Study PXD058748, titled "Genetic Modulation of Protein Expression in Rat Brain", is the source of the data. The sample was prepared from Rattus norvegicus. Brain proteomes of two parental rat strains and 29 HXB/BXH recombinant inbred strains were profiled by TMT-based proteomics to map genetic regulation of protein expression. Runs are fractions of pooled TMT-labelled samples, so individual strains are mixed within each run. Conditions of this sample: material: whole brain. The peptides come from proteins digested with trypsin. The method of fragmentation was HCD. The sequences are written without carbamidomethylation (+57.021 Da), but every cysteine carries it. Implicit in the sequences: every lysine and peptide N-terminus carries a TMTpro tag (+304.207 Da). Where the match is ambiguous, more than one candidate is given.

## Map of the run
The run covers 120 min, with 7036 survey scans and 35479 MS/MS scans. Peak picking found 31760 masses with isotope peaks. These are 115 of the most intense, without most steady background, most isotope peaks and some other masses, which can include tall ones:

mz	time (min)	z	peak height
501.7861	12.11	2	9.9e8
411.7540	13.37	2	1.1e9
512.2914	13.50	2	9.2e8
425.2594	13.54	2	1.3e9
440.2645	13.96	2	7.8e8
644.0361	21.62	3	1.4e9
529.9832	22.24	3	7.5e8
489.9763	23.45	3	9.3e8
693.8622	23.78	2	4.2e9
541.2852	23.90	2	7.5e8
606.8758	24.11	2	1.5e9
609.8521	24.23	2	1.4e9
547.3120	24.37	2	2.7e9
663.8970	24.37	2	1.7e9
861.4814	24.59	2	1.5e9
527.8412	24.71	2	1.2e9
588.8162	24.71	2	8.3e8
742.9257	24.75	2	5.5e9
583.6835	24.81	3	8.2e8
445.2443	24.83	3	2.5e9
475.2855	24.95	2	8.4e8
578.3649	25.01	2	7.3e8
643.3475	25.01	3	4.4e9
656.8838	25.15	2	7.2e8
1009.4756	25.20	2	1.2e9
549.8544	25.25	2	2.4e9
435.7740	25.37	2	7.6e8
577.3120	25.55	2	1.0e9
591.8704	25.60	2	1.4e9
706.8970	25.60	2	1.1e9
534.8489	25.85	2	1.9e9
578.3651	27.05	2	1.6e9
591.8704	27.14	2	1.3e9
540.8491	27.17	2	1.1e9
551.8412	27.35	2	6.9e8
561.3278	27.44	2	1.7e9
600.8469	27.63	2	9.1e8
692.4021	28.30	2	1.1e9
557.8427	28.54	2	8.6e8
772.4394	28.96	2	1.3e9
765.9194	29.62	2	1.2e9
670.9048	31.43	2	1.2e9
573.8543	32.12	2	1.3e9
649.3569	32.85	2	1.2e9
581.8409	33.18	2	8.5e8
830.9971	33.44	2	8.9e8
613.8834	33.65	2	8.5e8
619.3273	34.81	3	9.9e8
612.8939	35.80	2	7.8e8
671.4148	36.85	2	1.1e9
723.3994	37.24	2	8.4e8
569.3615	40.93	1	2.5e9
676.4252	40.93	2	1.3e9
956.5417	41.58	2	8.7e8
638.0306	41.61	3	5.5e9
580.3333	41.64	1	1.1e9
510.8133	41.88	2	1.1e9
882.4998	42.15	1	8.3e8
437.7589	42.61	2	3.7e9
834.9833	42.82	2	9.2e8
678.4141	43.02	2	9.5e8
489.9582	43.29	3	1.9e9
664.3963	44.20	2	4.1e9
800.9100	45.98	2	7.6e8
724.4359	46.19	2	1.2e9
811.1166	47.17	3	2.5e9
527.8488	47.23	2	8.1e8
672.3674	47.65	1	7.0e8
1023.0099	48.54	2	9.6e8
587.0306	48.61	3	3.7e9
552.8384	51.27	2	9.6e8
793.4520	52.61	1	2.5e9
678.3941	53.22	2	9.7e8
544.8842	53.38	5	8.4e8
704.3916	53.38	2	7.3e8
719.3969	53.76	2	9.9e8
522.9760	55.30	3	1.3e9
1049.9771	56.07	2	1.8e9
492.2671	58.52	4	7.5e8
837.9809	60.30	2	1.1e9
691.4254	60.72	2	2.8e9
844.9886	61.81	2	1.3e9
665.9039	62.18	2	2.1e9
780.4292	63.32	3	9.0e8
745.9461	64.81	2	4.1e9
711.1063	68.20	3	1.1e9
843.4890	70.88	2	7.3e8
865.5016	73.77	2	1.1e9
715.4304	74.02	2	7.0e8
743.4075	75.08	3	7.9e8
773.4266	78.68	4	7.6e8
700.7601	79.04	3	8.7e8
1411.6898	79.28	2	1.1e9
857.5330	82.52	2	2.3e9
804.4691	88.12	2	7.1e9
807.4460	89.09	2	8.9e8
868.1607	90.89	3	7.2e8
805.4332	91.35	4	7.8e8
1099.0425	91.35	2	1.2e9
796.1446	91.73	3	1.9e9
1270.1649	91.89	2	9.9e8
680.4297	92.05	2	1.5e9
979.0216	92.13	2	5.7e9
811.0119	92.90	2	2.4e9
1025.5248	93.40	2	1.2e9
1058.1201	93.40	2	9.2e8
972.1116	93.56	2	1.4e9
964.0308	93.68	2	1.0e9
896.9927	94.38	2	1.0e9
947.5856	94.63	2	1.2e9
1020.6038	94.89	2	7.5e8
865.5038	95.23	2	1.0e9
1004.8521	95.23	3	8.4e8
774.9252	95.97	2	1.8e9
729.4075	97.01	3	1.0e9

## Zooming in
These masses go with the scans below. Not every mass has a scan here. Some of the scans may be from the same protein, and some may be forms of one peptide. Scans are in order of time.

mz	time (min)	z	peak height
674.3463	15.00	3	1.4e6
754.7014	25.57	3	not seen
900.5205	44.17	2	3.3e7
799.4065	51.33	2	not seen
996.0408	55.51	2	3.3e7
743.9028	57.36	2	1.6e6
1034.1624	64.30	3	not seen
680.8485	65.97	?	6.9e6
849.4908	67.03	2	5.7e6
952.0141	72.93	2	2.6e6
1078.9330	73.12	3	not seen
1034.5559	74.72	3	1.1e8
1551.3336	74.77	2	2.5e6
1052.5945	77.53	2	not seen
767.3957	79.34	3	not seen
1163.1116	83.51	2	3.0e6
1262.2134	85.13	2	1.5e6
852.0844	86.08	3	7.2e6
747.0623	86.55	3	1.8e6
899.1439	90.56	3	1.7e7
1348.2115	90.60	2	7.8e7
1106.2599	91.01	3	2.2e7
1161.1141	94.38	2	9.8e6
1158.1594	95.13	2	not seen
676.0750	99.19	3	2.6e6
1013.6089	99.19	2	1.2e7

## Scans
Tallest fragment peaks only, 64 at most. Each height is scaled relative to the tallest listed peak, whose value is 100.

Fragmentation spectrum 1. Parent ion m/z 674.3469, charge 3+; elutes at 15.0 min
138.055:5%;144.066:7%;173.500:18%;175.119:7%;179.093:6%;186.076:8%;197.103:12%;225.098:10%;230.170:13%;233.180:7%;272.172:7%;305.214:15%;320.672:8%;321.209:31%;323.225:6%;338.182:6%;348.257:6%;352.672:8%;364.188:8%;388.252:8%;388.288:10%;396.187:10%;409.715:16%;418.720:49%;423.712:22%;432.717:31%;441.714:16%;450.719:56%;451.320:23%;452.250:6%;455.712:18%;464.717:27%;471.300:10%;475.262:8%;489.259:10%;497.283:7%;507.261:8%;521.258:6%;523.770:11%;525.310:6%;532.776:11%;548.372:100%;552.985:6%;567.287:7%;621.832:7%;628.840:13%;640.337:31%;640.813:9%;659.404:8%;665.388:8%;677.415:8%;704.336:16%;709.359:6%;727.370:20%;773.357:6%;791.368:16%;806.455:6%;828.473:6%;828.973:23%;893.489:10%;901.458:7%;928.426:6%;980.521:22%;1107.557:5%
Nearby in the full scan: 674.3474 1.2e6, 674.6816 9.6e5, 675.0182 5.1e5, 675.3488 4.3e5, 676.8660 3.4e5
Peptide matches:
#1 M[+15.9949]HDSHLSSEEPK, 99%
From: Excitatory amino acid transporter 2 (Slc1a2, P31596)
Peak labels:
  305.214 intact tag
  338.182 internal-SHL
  352.672 b3++
  396.187 b4++
  451.320 y1+
  452.250 b1+
  455.712 b5-H2O++
  464.717 b5++
  521.258 b6++
  525.310 b2-CH4SO+
  548.372 y2+
  640.337 b3-CH4SO+
  659.404 y3-H2O+
  677.415 y3+
  704.336 b3+
  727.370 b4-CH4SO+
  773.357 b4-H2O+
  791.368 b4+
  806.455 y4+
  893.489 y5+
  928.426 b5+
  980.521 y6+

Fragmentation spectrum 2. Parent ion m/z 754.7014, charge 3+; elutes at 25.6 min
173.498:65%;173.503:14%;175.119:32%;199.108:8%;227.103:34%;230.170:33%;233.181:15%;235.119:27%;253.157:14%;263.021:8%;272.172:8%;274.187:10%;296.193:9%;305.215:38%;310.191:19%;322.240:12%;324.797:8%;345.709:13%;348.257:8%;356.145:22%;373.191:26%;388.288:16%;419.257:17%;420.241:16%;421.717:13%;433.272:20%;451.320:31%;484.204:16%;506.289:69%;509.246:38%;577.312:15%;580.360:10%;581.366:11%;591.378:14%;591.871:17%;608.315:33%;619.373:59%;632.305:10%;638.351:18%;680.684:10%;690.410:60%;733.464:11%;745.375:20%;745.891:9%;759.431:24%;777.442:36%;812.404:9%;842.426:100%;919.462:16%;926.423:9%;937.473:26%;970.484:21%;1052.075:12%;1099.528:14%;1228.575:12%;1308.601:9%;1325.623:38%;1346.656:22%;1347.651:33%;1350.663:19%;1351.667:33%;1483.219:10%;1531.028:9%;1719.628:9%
Peptide matches:
#1 NSIASCPEEQPHVGNYR, 99%
From: MAP/microtubule affinity-regulating kinase 4 (Mark4, D4A6T9)
Peak labels:
  175.119 y1+
  199.108 internal-PE-CO
  227.103 internal-PE
  235.119 internal-PH
  305.215 intact tag
  356.145 internal-PEE
  373.191 y6++
  419.257 b1+
  421.717 y7++
  484.204 internal-PEEQ
  506.289 b2+
  509.246 y4+
  591.378 a3+
  608.315 y5+
  619.373 b3+
  690.410 b4+
  745.375 y6+
  759.431 b5-H2O+
  777.442 b5+
  842.426 y7+
  919.462 b6-H2O+
  937.473 b6+
  970.484 y8+
  1099.528 y9+
  1228.575 y10+
  1308.601 y11-NH3+
  1325.623 y11+

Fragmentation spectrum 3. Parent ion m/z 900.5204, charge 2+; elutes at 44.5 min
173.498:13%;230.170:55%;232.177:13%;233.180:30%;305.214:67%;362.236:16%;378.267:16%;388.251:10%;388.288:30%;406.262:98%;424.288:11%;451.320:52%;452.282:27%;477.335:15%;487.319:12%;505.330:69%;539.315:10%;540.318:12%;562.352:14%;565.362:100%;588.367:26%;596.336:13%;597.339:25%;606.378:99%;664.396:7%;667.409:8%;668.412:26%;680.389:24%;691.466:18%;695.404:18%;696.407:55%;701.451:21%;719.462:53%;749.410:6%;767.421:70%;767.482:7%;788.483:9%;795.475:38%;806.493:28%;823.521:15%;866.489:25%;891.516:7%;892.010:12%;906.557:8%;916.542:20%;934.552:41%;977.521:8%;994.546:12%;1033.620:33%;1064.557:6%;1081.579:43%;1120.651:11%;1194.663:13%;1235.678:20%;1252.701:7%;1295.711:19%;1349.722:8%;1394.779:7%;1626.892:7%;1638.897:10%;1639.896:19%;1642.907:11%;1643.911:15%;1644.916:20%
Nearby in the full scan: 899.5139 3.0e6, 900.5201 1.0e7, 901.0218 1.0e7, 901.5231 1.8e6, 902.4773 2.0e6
Peptide matches:
#1 TVTISQVSDNK, 99%
From: SH3 domain-containing kinase-binding protein 1 (Sh3kbp1, Q925Q9)
Peak labels:
  305.214 intact tag
  378.267 a1+
  406.262 b1+
  451.320 y1+
  477.335 a2+
  487.319 b2-H2O+
  505.330 b2+
  565.362 y2+
  588.367 b3-H2O+
  606.378 b3+
  680.389 y3+
  691.466 a4+
  701.451 b4-H2O+
  719.462 b4+
  749.410 y4-H2O+
  767.421 y4+
  788.483 b5-H2O+
  806.493 b5+
  866.489 y5+
  891.516 precursor-H2O++
  892.010 precursor-NH3++
  906.557 a6+
  916.542 b6-H2O+
  934.552 b6+
  977.521 y6-NH3+
  994.546 y6+
  1033.620 b7+
  1064.557 y7-NH3+
  1081.579 y7+
  1120.651 b8+
  1194.663 y8+
  1235.678 b9+
  1295.711 y9+
  1349.722 b10+
  1394.779 y10+

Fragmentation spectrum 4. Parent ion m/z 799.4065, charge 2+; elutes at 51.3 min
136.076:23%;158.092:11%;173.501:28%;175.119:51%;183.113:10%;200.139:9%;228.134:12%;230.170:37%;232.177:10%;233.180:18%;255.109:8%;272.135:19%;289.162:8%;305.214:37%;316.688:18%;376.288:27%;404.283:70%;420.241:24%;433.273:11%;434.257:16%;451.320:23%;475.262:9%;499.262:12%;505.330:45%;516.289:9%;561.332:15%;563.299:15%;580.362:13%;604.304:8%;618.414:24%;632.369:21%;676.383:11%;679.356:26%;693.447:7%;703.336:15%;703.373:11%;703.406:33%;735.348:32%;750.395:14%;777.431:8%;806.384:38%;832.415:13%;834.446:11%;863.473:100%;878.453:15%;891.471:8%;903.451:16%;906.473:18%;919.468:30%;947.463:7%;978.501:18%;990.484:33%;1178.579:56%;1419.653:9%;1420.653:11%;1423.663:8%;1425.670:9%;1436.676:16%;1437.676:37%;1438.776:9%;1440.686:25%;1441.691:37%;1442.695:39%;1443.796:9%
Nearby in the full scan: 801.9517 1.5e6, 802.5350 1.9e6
Peptide matches:
#1 DAEDALYNLNR, 99%
From: Serine and arginine rich splicing factor 12 (Srsf12, A0A8I6A854)
Peak labels:
  136.076 imm. Y
  158.092 y1-NH3+
  175.119 y1+
  272.135 y2-NH3+
  289.162 y2+
  305.214 intact tag
  420.241 b1+
  499.262 y4-NH3+
  516.289 y4+
  679.356 y5+
  735.348 b4+
  806.384 b5+
  863.473 y7+
  891.471 a6+
  919.468 b6+
  978.501 y8+
  1178.579 y10+
Apparently also in the isolation window: EELTEIEK/2 at m/z 799.96, with y1+ 451.320, b2+ 563.299, y2+ 580.362, b3+ 676.383, y3+ 693.447, b4+ 777.431, b5+ 906.473

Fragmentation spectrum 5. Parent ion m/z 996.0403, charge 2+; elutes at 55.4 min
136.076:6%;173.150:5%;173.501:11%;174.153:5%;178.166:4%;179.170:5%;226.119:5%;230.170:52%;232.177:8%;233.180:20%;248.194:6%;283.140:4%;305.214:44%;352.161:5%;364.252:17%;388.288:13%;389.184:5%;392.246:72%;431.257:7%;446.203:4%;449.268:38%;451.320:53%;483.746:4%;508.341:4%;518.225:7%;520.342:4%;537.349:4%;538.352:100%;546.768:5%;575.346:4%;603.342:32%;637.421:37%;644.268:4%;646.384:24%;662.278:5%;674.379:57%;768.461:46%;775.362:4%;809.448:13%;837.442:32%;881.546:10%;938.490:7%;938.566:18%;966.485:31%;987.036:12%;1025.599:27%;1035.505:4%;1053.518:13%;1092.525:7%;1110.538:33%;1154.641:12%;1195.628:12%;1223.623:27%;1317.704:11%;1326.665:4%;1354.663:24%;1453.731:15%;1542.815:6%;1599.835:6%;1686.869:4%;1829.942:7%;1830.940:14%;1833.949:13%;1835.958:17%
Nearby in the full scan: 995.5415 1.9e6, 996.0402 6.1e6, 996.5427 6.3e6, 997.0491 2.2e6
Peptide matches:
#1 SGPGAYESGIMVSK, 99%
From: Voltage-dependent calcium channel subunit alpha-2/delta-1 (Cacna2d1, P54290)
Peak labels:
  136.076 imm. Y
  226.119 internal-PGA
  283.140 internal-GPGA
  305.214 intact tag
  364.252 a1+
  389.184 internal-PGAY
  392.246 b1+
  431.257 b2-H2O+
  449.268 b2+
  451.320 y1+
  518.225 internal-PGAYE
  520.342 y2-H2O+
  538.352 y2+
  575.346 a4+
  603.342 b4+
  637.421 y3+
  646.384 a5+
  674.379 b5+
  768.461 y4+
  809.448 a6+
  837.442 b6+
  881.546 y5+
  938.490 a7+
  938.566 y6+
  966.485 b7+
  987.036 precursor-H2O++
  1025.599 y7+
  1035.505 b8-H2O+
  1053.518 b8+
  1092.525 b9-H2O+
  1110.538 b9+
  1154.641 y8+
  1195.628 a10+
  1223.623 b10+
  1317.704 y9+
  1326.665 a11+
  1354.663 b11+
  1453.731 b12+
  1542.815 y12+
  1599.835 y13+

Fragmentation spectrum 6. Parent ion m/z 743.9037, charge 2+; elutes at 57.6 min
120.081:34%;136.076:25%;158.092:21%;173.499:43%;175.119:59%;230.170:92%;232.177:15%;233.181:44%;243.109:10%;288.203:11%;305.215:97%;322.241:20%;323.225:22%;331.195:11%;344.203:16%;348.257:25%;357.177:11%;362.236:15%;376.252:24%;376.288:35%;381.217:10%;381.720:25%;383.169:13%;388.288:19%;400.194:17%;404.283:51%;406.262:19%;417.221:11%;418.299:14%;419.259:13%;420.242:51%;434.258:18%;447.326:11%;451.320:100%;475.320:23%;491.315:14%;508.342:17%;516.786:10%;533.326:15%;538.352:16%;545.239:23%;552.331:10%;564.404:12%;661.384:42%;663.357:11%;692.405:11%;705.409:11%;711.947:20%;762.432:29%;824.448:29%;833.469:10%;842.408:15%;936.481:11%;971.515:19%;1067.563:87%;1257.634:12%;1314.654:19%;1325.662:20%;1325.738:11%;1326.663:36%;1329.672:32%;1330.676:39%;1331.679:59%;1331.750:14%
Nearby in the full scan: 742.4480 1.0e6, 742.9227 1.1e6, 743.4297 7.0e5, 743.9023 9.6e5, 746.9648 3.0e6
Peptide matches:
#1 DIQYFVNQR, 99%
From: Proline-serine-threonine phosphatase-interacting protein 2 (Pstpip2, A6KMX0)
Peak labels:
  120.081 imm. F
  136.076 imm. Y
  158.092 y1-NH3+
  175.119 y1+
  305.215 intact tag
  400.194 y3-NH3+
  417.221 y3+
  420.242 b1+
  533.326 b2+
  661.384 b3+
  663.357 y5+
  824.448 b4+
  971.515 b5+
  1067.563 y8+

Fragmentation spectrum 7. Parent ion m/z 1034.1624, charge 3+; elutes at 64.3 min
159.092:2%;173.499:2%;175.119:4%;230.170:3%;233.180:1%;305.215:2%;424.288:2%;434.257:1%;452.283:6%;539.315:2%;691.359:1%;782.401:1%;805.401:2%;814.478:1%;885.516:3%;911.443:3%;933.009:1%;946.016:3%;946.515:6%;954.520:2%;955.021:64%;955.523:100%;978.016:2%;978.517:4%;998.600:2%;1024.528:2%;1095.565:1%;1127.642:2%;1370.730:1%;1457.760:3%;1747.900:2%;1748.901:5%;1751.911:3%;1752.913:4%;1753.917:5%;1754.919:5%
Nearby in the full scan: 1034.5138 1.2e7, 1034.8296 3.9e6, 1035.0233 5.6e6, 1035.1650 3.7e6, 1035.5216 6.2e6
Peptide matches:
#1 EAGENWQENPETYEDSFYKR, 60%
From: Voltage-dependent calcium channel subunit alpha-2/delta-1 (Cacna2d1, P54290), if the peptide is right
Peak labels:
  159.092 imm. W
  175.119 y1+
  305.215 intact tag
  434.257 b1+
  691.359 b4+
  805.401 b5+

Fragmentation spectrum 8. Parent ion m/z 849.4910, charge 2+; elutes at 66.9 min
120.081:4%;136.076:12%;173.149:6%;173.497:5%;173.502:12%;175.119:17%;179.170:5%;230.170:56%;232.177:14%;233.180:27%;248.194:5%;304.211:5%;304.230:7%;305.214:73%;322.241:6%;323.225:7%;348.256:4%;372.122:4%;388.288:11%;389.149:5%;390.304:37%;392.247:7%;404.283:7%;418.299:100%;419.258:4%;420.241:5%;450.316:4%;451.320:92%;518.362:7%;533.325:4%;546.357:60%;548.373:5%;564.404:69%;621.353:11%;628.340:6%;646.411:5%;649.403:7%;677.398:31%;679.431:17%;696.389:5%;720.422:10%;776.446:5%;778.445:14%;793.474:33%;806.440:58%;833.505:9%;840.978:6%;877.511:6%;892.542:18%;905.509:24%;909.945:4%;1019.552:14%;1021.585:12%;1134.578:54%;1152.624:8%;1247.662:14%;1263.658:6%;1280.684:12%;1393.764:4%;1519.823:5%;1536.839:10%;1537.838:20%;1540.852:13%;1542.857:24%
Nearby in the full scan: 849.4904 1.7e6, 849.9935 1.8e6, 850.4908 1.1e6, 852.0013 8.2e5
Peptide matches:
#1 LQMEVNDIK, 99%
From: SH3 domain-containing kinase-binding protein 1 (Sh3kbp1, Q925Q9)
Peak labels:
  305.214 intact tag
  389.149 internal-QME
  390.304 a1+
  418.299 b1+
  451.320 y1+
  518.362 a2+
  546.357 b2+
  564.404 y2+
  649.403 a3+
  677.398 b3+
  679.431 y3+
  776.446 y4-NH3+
  778.445 a4+
  793.474 y4+
  806.440 b4+
  840.978 precursor-NH3++
  877.511 a5+
  892.542 y5+
  905.509 b5+
  1019.552 b6+
  1021.585 y6+
  1134.578 b7+
  1152.624 y7+
  1247.662 b8+
  1263.658 y8-NH3+
  1280.684 y8+

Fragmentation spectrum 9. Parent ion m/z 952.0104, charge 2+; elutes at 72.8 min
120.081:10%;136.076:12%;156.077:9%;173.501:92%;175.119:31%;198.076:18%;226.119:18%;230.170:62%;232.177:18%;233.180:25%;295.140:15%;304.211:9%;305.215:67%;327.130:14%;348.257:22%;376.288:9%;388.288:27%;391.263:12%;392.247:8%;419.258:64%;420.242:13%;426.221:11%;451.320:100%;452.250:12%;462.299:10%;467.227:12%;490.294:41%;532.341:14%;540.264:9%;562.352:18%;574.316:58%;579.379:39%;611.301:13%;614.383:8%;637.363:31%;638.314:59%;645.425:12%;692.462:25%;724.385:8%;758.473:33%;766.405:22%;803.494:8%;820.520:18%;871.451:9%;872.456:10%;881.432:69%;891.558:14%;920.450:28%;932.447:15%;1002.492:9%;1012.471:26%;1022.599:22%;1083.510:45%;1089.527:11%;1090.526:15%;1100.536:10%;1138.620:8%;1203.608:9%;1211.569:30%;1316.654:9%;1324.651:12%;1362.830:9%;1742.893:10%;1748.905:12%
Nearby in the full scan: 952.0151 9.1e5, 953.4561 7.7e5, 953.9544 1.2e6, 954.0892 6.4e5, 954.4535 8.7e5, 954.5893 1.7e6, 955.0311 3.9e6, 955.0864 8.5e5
Peptide matches:
#1 NAFEDMAQLQK, 90%
From: Amphoterin-induced protein 1 (Amigo1, Q80ZD7)
Peak labels:
  120.081 imm. F
  305.215 intact tag
  391.263 a1+
  419.258 b1+
  451.320 y1+
  462.299 a2+
  490.294 b2+
  562.352 y2-NH3+
  579.379 y2+
  637.363 b3+
  692.462 y3+
  766.405 b4+
  803.494 y4-NH3+
  820.520 y4+
  881.432 b5+
  891.558 y5+
  1012.471 b6+
  1022.599 y6+
  1083.510 b7+
  1211.569 b8+
  1324.651 b9+

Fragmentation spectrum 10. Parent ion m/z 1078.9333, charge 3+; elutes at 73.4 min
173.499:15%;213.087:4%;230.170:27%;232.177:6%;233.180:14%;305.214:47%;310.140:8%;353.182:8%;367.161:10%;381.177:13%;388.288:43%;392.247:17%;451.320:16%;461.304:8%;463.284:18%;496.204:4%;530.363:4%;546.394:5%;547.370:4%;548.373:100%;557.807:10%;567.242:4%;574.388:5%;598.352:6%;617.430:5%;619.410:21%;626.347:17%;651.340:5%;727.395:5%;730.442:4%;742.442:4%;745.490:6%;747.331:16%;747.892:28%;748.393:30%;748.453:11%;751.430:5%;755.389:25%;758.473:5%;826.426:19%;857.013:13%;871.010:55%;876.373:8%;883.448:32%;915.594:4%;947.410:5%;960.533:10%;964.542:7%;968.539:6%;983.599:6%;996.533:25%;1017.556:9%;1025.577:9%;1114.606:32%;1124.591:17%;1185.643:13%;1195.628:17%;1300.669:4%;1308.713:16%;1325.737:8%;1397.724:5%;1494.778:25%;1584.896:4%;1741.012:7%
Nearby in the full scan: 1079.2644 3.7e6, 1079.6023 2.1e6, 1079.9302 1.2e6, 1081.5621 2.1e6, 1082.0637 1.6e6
Peptide matches:
#1 SAYEAGIQALKPPDAPGPDEAPK, 99%
From: Neurabin-2 (Ppp1r9b, O35274)
Peak labels:
  213.087 internal-PD
  305.214 intact tag
  310.140 internal-PPD
  367.161 internal-PGPD
  381.177 internal-PPDA
  392.247 b1+
  451.320 y1+
  463.284 b2+
  496.204 internal-PGPDE
  530.363 y2-H2O+
  546.394 internal-LK
  548.373 y2+
  557.807 y8++
  567.242 internal-PGPDEA
  598.352 a3+
  617.430 internal-ALK
  619.410 y3+
  626.347 b3+
  727.395 a4+
  730.442 y4-H2O+
  742.442 internal-KPPD
  745.490 internal-QALK
  747.892 y12++
  748.393 y12++ M+1
  748.453 y4+
  755.389 b4+
  826.426 b5+
  871.010 b11++
  883.448 b6+
  960.533 y6+
  968.539 a7+
  996.533 b7+
  1017.556 y7+
  1025.577 b14++
  1114.606 y8+
  1124.591 b8+
  1185.643 y9+
  1195.628 b9+
  1300.669 y10+
  1308.713 b10+
  1397.724 y11+
  1494.778 y12+
  1741.012 b11+

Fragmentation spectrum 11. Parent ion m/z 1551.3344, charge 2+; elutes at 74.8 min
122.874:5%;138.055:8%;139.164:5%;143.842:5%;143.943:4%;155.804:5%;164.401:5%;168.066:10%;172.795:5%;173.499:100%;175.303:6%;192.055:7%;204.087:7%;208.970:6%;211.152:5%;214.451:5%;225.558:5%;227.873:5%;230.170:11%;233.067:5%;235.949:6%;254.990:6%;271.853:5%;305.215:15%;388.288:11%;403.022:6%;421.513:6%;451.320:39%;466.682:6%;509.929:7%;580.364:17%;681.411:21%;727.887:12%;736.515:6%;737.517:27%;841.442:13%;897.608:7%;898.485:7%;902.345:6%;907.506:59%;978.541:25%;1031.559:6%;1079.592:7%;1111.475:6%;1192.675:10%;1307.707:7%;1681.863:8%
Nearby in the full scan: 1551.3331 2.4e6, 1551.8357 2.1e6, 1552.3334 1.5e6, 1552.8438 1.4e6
Peptide matches:
#1 KAEEEEEIDIDLTAPETEK, 99%
From: Purkinje cell protein 4-like 1 (Pcp4l1, A0A8I6AUS6)
Peak labels:
  305.215 intact tag
  451.320 y1+
  580.364 y2+
  681.411 y3+
  737.517 b1+
  841.442 b9++
  907.506 y5+
  978.541 y6+
  1079.592 y7+
  1192.675 y8+
  1307.707 y9+

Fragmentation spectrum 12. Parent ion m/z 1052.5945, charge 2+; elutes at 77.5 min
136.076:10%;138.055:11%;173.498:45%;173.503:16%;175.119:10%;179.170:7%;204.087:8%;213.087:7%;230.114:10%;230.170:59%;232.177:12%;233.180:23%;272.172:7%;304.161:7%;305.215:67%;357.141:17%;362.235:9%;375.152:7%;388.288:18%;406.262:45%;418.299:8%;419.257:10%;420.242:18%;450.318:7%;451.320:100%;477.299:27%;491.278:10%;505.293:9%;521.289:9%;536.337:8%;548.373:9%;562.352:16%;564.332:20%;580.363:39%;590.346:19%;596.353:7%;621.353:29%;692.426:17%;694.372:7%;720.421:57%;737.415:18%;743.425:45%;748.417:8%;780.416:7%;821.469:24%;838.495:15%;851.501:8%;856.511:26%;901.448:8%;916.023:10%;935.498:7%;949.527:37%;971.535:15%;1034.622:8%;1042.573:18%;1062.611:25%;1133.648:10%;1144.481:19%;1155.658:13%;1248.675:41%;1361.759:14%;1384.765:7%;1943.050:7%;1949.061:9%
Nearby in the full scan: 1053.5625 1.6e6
Peptide matches:
#1 TASGVTQLADIYEK, 99%
From: Voltage-dependent calcium channel subunit alpha-2/delta-1 (Cacna2d1, P54290)
Peak labels:
  136.076 imm. Y
  230.114 internal-TQ
  305.215 intact tag
  406.262 b1+
  451.320 y1+
  477.299 b2+
  536.337 a3+
  562.352 y2-H2O+
  564.332 b3+
  580.363 y2+
  621.353 b4+
  692.426 a5+
  720.421 b5+
  743.425 y3+
  821.469 b6+
  838.495 y4-H2O+
  856.511 y4+
  949.527 b7+
  971.535 y5+
  1034.622 a8+
  1042.573 y6+
  1062.611 b8+
  1133.648 b9+
  1155.658 y7+
  1248.675 b10+
  1361.759 b11+
  1384.765 y9+

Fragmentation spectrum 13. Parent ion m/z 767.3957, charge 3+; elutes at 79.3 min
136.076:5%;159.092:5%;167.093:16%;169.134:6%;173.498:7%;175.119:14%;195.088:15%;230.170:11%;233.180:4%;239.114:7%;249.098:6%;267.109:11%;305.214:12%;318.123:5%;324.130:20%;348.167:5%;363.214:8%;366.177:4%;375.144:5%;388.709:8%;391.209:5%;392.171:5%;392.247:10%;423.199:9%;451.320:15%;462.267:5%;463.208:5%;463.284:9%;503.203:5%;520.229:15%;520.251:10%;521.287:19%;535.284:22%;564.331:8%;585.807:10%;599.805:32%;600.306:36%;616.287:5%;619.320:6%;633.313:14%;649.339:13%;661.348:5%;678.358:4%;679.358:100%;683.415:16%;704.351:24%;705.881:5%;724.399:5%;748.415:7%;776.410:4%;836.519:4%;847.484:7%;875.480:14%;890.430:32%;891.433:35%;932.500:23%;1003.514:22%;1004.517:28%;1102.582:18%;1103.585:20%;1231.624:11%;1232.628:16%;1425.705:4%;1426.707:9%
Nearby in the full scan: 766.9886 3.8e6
Peptide matches:
#1 SATDPVGHEVIWALGAGCR, 99%
From: F-box protein 41 (Fbxo41, A0A0G2K9A9)
Peak labels:
  159.092 imm. W
  167.093 internal-GH-CO
  175.119 y1+
  195.088 internal-GH
  239.114 internal-HE-CO
  249.098 internal-HE-H2O
  267.109 internal-HE
  305.214 intact tag
  318.123 y2-NH3+
  324.130 internal-GHE
  348.167 internal-HEV-H2O
  366.177 internal-HEV
  375.144 y3-NH3+
  391.209 internal-PVGH
  392.171 y3+
  392.247 b1+
  423.199 internal-VGHE
  463.208 y4+
  463.284 b2+
  503.203 y5-NH3+
  520.229 y5+
  520.251 internal-PVGHE
  535.284 b8++
  564.331 b3+
  599.805 b9++
  600.306 b9++ M+1
  616.287 y6-NH3+
  619.320 internal-PVGHEV
  633.313 y6+
  649.339 b10++
  661.348 b4-H2O+
  679.358 b4+
  704.351 y7+
  705.881 b11++
  748.415 a5+
  776.410 b5+
  847.484 a6+
  875.480 b6+
  890.430 y8+
  891.433 y8+ M+1
  932.500 b7+
  1003.514 y9+
  1004.517 y9+ M+1
  1102.582 y10+
  1103.585 y10+ M+1
  1231.624 y11+
  1232.628 y11+ M+1
  1425.705 y13+

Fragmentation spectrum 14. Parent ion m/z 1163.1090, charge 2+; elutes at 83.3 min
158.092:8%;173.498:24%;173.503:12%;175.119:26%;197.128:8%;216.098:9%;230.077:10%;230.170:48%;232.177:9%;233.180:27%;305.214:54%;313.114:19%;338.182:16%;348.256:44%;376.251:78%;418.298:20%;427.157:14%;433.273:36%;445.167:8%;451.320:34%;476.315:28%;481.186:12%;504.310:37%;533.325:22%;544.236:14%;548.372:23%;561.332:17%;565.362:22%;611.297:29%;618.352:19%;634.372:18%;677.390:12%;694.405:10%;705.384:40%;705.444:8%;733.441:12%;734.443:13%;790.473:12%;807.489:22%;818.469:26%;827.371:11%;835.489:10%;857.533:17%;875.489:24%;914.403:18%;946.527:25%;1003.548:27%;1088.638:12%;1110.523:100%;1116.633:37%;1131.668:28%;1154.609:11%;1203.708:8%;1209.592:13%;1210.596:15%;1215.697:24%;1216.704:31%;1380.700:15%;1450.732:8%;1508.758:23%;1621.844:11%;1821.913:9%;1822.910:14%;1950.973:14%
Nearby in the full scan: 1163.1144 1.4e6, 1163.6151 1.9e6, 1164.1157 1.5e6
Peptide matches:
#1 AGAGGSLGAGLVPVSSELCYR, 99%
From: Phosphatidylinositol 3,4,5-trisphosphate-dependent Rac exchanger 1 protein (Prex1, A0A8I6GLR6)
Peak labels:
  158.092 y1-NH3+
  175.119 y1+
  197.128 internal-VP
  305.214 intact tag
  338.182 y2+
  348.256 a1+
  376.251 b1+
  433.273 b2+
  476.315 a3+
  481.186 y3-NH3+
  504.310 b3+
  561.332 b4+
  611.297 y4+
  618.352 b5+
  677.390 a6+
  705.384 b6+
  790.473 a7+
  818.469 b7+
  827.371 y6+
  875.489 b8+
  914.403 y7+
  946.527 b9+
  1003.548 b10+
  1088.638 a11+
  1110.523 y9+
  1116.633 b11+
  1154.609 precursor-NH3++
  1209.592 y10+
  1210.596 y10+ M+1
  1215.697 b12+
  1216.704 b12+ M+1
  1450.732 y13+
  1821.913 y18+
  1822.910 y18+ M+1

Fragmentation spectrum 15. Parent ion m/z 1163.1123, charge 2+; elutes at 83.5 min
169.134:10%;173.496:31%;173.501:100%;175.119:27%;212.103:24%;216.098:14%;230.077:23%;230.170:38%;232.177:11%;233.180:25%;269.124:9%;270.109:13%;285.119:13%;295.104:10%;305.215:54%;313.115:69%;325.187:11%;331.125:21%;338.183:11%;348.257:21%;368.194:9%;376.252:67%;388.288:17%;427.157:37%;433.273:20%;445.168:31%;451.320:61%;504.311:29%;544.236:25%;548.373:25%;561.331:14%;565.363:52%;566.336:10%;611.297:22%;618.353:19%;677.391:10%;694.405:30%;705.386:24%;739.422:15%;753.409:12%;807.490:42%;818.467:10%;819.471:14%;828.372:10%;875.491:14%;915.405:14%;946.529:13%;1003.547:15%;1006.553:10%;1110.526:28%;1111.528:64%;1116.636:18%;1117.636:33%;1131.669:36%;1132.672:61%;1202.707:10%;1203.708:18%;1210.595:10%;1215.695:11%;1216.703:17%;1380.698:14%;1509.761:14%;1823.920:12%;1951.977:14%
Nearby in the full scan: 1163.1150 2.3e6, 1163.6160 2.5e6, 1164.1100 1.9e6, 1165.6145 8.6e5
Same precursor as scan 14 and at about the same time. Recurring here: that scan's b9+, b10+, b11+, b12+, y1+, y2+, y4+ and y9+.
Peptide matches:
#1 AGAGGSLGAGLVPVSSELCYR, 99%
From: Phosphatidylinositol 3,4,5-trisphosphate-dependent Rac exchanger 1 protein (Prex1, A0A8I6GLR6)
Peak labels:
  175.119 y1+
  305.215 intact tag
  338.183 y2+
  348.257 a1+
  376.252 b1+
  433.273 b2+
  504.311 b3+
  561.331 b4+
  611.297 y4+
  618.353 b5+
  677.391 a6+
  705.386 b6+
  818.467 b7+
  875.491 b8+
  946.529 b9+
  1003.547 b10+
  1110.526 y9+
  1116.636 b11+
  1215.695 b12+
  1216.703 b12+ M+1

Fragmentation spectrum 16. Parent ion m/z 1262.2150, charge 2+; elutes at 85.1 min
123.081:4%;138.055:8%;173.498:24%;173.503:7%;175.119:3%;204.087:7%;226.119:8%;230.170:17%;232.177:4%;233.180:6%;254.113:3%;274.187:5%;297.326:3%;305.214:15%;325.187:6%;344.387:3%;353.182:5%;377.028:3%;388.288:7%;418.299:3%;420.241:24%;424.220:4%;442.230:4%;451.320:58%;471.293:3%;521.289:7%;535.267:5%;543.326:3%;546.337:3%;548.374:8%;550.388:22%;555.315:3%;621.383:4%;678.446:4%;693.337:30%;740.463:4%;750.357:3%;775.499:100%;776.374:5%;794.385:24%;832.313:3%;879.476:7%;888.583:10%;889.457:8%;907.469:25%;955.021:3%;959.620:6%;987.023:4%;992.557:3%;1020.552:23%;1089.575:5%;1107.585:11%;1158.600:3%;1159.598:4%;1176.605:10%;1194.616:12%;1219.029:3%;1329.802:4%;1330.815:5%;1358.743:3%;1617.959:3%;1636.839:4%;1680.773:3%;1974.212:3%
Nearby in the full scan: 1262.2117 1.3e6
Peptide matches:
#1 DTGDTILSSPSSVALPQVK, 99%
From: Glucocorticoid receptor (Nr3c1, P06536)
Peak labels:
  226.119 internal-PQ
  305.214 intact tag
  325.187 internal-PQV
  420.241 b1+
  442.230 internal-PSSVA
  451.320 y1+
  521.289 b2+
  550.388 y2+
  555.315 internal-PSSVAL
  678.446 y3+
  693.337 b4+
  775.499 y4+
  776.374 b5-H2O+
  794.385 b5+
  879.476 a6+
  888.583 y5+
  889.457 b6-H2O+
  907.469 b6+
  959.620 y6+
  992.557 a7+
  1020.552 b7+
  1089.575 b8-H2O+
  1107.585 b8+
  1176.605 b9-H2O+
  1194.616 b9+
  1329.802 y10+
  1330.815 y10+ M+1

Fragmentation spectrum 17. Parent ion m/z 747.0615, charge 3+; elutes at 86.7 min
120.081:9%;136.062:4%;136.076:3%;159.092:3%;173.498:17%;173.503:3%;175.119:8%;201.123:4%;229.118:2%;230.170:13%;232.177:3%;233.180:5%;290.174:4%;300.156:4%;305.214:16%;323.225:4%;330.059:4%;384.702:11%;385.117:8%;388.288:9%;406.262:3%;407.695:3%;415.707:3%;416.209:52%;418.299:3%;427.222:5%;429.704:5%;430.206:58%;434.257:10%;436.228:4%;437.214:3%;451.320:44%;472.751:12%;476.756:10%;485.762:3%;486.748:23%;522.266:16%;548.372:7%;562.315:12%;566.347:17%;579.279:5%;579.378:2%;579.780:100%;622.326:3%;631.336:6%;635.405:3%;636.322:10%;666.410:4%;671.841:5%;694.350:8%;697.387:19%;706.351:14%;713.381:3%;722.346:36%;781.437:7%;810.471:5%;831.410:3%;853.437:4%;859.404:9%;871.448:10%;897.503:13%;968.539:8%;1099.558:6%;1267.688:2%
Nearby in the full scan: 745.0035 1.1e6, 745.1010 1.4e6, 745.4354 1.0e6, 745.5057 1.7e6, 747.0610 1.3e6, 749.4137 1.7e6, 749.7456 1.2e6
Peptide matches:
#1 EQCHLADLASLMDK, 99%
From: Small ribosomal subunit protein mS27 (Mrps27, D4A3E8)
Peak labels:
  201.123 internal-SL
  229.118 internal-DL
  300.156 internal-LAD
  305.214 intact tag
  406.262 a1+
  430.206 b4++
  434.257 b1+
  437.214 internal-HLAD
  451.320 y1+
  486.748 b5++
  522.266 b6++
  562.315 b2+
  566.347 y2+
  579.780 b7++
  636.322 b8++
  671.841 b9++
  694.350 a3+
  697.387 y3+
  706.351 b10-H2O++
  722.346 b3+
  810.471 y4+
  831.410 a4+
  859.404 b4+
  897.503 y5+
  968.539 y6+
  1267.688 y9+

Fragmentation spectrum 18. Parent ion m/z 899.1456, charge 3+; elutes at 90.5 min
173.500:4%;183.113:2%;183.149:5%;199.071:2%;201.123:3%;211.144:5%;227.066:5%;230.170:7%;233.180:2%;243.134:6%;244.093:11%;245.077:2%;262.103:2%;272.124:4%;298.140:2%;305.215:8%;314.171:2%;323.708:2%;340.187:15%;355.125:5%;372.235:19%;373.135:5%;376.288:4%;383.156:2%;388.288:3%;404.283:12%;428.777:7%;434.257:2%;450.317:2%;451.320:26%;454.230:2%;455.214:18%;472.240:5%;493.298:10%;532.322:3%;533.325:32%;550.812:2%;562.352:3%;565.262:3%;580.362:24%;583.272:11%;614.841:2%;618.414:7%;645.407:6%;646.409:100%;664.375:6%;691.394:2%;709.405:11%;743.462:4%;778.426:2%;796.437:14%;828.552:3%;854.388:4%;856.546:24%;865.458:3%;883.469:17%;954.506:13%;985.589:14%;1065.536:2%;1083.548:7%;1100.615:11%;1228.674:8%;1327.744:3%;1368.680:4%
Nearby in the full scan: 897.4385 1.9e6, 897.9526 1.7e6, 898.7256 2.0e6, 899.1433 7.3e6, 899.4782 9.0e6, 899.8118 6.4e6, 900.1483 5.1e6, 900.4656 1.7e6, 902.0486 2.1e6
Peptide matches:
#1 VELPLEDQVGDLEASSEEK, 99%
From: A-kinase anchor protein 12 (Akap12, Q5QD51)
Peak labels:
  183.149 internal-LP-CO
  211.144 internal-LP
  227.066 internal-ED-H2O
  243.134 internal-EL
  244.093 internal-DQ
  245.077 internal-ED
  272.124 internal-VGD
  305.215 intact tag
  314.171 internal-LEA
  340.187 internal-ELP
  355.125 internal-EDQ-H2O
  373.135 internal-EDQ
  376.288 a1+
  404.283 b1+
  451.320 y1+
  455.214 internal-PLED
  533.325 b2+
  562.352 y2-H2O+
  580.362 y2+
  583.272 internal-PLEDQ
  618.414 a3+
  646.409 b3+
  691.394 y3-H2O+
  709.405 y3+
  743.462 b4+
  778.426 y4-H2O+
  796.437 y4+
  828.552 a5+
  856.546 b5+
  865.458 y5-H2O+
  883.469 y5+
  954.506 y6+
  985.589 b6+
  1065.536 y7-H2O+
  1083.548 y7+
  1100.615 b7+
  1228.674 b8+
  1327.744 b9+
  1368.680 y10+

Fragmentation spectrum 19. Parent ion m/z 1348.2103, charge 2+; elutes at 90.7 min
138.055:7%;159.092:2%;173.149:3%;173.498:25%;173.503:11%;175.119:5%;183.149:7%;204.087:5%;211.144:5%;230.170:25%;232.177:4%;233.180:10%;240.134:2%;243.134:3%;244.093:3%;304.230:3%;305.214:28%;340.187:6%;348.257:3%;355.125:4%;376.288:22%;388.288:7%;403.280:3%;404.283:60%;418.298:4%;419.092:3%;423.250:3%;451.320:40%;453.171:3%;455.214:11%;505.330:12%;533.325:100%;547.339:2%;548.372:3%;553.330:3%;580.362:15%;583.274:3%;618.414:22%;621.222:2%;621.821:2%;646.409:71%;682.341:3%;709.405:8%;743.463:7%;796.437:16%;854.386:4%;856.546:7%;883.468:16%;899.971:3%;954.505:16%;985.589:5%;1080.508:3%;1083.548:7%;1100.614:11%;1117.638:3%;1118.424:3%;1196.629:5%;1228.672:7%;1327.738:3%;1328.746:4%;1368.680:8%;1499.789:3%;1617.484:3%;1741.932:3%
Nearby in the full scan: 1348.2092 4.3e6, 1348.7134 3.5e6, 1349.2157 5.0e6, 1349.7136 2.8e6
The same neutral mass as scan 18, in a different charge state and at about the same time. Recurring here: that scan's y1+, y2+, y3+, y4+, y5+, y6+, y7+ and y10+.
Peptide matches:
#1 VELPLEDQVGDLEASSEEK, 99%
From: A-kinase anchor protein 12 (Akap12, Q5QD51)
Peak labels:
  183.149 internal-LP-CO
  211.144 internal-LP
  243.134 internal-EL
  244.093 internal-DQ
  305.214 intact tag
  340.187 internal-ELP
  376.288 a1+
  404.283 b1+
  451.320 y1+
  455.214 internal-PLED
  505.330 a2+
  533.325 b2+
  580.362 y2+
  583.274 internal-PLEDQ
  618.414 a3+
  646.409 b3+
  682.341 internal-PLEDQV
  709.405 y3+
  743.463 b4+
  796.437 y4+
  856.546 b5+
  883.468 y5+
  954.505 y6+
  985.589 b6+
  1083.548 y7+
  1100.614 b7+
  1196.629 y8+
  1228.672 b8+
  1327.738 b9+
  1328.746 b9+ M+1
  1368.680 y10+
  1499.789 b11+
  1741.932 b13+

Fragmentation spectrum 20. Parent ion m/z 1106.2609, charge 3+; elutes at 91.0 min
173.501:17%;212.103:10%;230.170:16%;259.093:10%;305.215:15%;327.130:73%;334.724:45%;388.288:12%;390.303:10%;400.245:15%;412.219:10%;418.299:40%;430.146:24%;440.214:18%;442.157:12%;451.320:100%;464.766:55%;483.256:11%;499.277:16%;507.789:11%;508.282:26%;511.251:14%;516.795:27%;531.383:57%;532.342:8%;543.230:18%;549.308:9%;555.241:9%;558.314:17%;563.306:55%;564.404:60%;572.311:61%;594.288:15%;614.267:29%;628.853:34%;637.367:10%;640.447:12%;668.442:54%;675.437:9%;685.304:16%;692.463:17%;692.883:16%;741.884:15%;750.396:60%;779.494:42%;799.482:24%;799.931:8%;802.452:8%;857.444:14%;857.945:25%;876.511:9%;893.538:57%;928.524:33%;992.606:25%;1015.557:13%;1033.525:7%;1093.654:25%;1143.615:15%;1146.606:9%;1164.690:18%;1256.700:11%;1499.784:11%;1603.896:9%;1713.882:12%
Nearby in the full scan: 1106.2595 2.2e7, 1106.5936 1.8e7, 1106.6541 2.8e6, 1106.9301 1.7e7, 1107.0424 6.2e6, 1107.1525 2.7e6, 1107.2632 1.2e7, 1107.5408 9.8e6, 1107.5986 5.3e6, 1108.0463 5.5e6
Peptide matches:
#1 LLHMESQLQDVDPGGDLATVNSQLK, 99%
From: Spectrin, beta, non-erythrocytic 4 (Sptbn4, A0A0G2K677)
Peak labels:
  212.103 internal-PGG
  305.215 intact tag
  327.130 internal-DPGG
  334.724 b3++
  390.303 a1+
  400.245 b4++
  418.299 b1+
  440.214 internal-PGGDL
  451.320 y1+
  464.766 b5++
  499.277 b6-H2O++
  508.282 b6++
  511.251 internal-PGGDLA
  531.383 b2+
  563.306 b7-H2O++
  564.404 y2+
  572.311 b7++
  628.853 b8++
  640.447 a3+
  668.442 b3+
  675.437 y3-NH3+
  692.463 y3+
  692.883 b9++
  741.884 b10-NH3++
  750.396 b10++
  779.494 y4+
  799.482 b4+
  799.931 b11++
  802.452 y13++
  857.444 b12++
  857.945 b12++ M+1
  876.511 y5-NH3+
  893.538 y5+
  928.524 b5+
  992.606 y6+
  1015.557 b6+
  1093.654 y7+
  1143.615 b7+
  1164.690 y8+
  1256.700 b8+
  1499.784 b10+
  1603.896 y13+
  1713.882 b12+

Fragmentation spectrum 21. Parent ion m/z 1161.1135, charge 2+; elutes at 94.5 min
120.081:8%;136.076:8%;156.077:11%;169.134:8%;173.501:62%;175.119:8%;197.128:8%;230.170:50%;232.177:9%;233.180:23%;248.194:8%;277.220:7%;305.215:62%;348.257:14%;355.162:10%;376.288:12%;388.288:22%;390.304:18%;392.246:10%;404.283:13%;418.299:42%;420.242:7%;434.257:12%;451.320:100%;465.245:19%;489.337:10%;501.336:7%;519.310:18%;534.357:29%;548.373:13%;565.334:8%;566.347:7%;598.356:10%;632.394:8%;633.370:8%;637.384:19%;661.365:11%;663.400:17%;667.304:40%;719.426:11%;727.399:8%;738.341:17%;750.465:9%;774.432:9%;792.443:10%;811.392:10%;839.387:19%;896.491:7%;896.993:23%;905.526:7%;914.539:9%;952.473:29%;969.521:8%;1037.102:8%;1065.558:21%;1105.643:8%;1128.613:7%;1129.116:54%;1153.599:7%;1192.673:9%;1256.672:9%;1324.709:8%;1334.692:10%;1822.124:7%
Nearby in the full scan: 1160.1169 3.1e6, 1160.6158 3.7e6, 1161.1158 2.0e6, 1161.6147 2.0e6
Peptide matches:
#1 CSDATLLSSLLEEM[+15.9949]K, 99%
From: AP-3 complex subunit delta-1 (Ap3d1, F7F0K5)
Peak labels:
  305.215 intact tag
  451.320 y1+
  465.245 b1+
  534.357 y2-CH4SO+
  598.356 y2+
  663.400 y3-CH4SO+
  667.304 b3+
  727.399 y3+
  738.341 b4+
  792.443 y11++
  811.392 a5+
  839.387 b5+
  905.526 y5-CH4SO+
  952.473 b6+
  969.521 y5+
  1065.558 b7+
  1105.643 y7-CH4SO+
  1129.116 precursor-CH4SO++
  1192.673 y8-CH4SO+
  1256.672 y8+
  1334.692 b10-H2O+

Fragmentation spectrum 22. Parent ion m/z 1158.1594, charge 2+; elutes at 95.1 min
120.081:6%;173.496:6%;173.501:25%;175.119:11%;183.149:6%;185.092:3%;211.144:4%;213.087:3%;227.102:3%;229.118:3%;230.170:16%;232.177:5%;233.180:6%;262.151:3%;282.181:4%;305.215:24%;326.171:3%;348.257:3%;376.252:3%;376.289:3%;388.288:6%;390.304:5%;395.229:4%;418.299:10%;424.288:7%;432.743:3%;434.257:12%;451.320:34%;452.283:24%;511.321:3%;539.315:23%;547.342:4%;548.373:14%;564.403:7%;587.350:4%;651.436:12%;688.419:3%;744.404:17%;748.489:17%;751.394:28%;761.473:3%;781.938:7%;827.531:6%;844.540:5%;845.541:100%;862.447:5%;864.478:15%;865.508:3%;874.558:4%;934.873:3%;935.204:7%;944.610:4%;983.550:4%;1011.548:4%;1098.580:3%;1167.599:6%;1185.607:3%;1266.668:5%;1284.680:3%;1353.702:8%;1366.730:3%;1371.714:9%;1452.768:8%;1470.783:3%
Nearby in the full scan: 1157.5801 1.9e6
Peptide matches:
#1 FSPDIFSSVSVPPSLK, 99%
From: Enhancer of mRNA-decapping protein 4 (Edc4, Q3ZAV8)
Peak labels:
  120.081 imm. F
  185.092 internal-SP
  213.087 internal-PD
  229.118 internal-DI
  305.215 intact tag
  326.171 internal-PDI
  395.229 internal-PPSL
  424.288 a1+
  451.320 y1+
  452.283 b1+
  511.321 a2+
  539.315 b2+
  564.403 y2+
  651.436 y3+
  748.489 y4+
  751.394 b4+
  827.531 y5-H2O+
  845.541 y5+
  864.478 b5+
  944.610 y6+
  983.550 a6+
  1011.548 b6+
  1098.580 b7+
  1167.599 b8-H2O+
  1185.607 b8+
  1266.668 b9-H2O+
  1284.680 b9+
  1353.702 b10-H2O+
  1371.714 b10+
  1452.768 b11-H2O+
  1470.783 b11+

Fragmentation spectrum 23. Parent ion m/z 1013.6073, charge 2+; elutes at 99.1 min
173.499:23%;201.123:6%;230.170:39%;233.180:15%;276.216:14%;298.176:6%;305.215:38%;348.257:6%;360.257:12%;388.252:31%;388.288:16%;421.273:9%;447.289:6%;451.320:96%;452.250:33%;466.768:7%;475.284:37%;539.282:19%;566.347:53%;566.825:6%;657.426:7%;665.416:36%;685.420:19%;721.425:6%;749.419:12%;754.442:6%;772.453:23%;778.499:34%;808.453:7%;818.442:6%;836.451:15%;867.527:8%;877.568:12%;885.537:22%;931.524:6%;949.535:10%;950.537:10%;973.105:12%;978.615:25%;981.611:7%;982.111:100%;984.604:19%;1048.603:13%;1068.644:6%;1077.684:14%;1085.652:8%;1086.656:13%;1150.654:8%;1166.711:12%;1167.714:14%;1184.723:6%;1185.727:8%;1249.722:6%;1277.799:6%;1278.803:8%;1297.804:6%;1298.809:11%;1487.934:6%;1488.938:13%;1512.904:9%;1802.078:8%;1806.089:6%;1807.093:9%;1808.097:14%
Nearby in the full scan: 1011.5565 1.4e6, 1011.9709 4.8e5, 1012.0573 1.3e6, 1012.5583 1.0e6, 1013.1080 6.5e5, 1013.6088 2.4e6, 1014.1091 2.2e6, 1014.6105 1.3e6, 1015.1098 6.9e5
Peptide matches:
#1 M[+15.9949]SPLSIVTVLVDK, 99%
From: Acyl-CoA thioesterase 9 (Acot9, F7ETS0)
Peak labels:
  298.176 internal-SPL
  305.215 intact tag
  451.320 y1+
  452.250 b1+
  475.284 b2-CH4SO+
  539.282 b2+
  566.347 y2+
  665.416 y3+
  685.420 b4-CH4SO+
  721.425 a4+
  749.419 b4+
  772.453 b5-CH4SO+
  778.499 y4+
  808.453 a5+
  818.442 b5-H2O+
  836.451 b5+
  877.568 y5+
  885.537 b6-CH4SO+
  931.524 b6-H2O+
  949.535 b6+
  950.537 b6+ M+1
  978.615 y6+
  981.611 precursor-CH4SO++
  984.604 b7-CH4SO+
  1048.603 b7+
  1077.684 y7+
  1085.652 b8-CH4SO+
  1184.723 b9-CH4SO+
  1185.727 b9-CH4SO+ M+1
  1277.799 y9+
  1278.803 y9+ M+1
  1297.804 b10-CH4SO+
  1487.934 y11+

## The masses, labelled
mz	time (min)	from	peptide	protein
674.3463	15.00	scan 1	M[+15.9949]HDSHLSSEEPK	Slc1a2
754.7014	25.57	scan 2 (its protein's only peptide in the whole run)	NSIASCPEEQPHVGNYR	Mark4 (rests on one peptide)
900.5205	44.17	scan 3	TVTISQVSDNK	Sh3kbp1
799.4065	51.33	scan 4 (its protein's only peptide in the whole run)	DAEDALYNLNR	Srsf12 (rests on one peptide)
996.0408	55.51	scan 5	SGPGAYESGIMVSK	Cacna2d1
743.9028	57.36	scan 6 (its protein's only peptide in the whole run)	DIQYFVNQR	Pstpip2 (rests on one peptide)
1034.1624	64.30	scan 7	EAGENWQENPETYEDSFYKR (uncertain)	Cacna2d1, if the peptide is right
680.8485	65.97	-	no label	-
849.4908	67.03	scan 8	LQMEVNDIK	Sh3kbp1
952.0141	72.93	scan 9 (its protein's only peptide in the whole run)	NAFEDMAQLQK	Amigo1 (rests on one peptide)
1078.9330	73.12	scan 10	SAYEAGIQALKPPDAPGPDEAPK	Ppp1r9b
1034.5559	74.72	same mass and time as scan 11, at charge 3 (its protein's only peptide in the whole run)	KAEEEEEIDIDLTAPETEK	Pcp4l1 (rests on one peptide)
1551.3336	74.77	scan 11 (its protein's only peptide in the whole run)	KAEEEEEIDIDLTAPETEK	Pcp4l1 (rests on one peptide)
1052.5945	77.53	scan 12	TASGVTQLADIYEK	Cacna2d1
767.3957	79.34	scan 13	SATDPVGHEVIWALGAGCR	Fbxo41
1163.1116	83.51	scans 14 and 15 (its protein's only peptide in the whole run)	AGAGGSLGAGLVPVSSELCYR	Prex1 (rests on one peptide)
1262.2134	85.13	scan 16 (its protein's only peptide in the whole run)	DTGDTILSSPSSVALPQVK	Nr3c1 (rests on one peptide)
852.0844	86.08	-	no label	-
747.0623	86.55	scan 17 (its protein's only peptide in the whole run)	EQCHLADLASLMDK	Mrps27 (rests on one peptide)
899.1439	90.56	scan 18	VELPLEDQVGDLEASSEEK	Akap12
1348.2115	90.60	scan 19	VELPLEDQVGDLEASSEEK	Akap12
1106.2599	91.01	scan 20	LLHMESQLQDVDPGGDLATVNSQLK	Sptbn4
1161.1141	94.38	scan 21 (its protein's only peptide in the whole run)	CSDATLLSSLLEEM[+15.9949]K	Ap3d1 (rests on one peptide)
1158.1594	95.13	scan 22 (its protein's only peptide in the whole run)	FSPDIFSSVSVPPSLK	Edc4 (rests on one peptide)
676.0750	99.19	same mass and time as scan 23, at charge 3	M[+15.9949]SPLSIVTVLVDK	Acot9
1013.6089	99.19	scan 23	M[+15.9949]SPLSIVTVLVDK	Acot9

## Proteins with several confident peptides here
- Scans 3 and 8: 2 peptides of SH3 domain-containing kinase-binding protein 1 (Sh3kbp1, Q925Q9). These scans cover residues 580-590 and 695-703 of its 709 residues.
- Scans 5 and 12: 2 peptides of Voltage-dependent calcium channel subunit alpha-2/delta-1 (Cacna2d1, P54290). These scans cover residues 50-63 and 771-784 of its 1091 residues. Scan 7 may belong here too.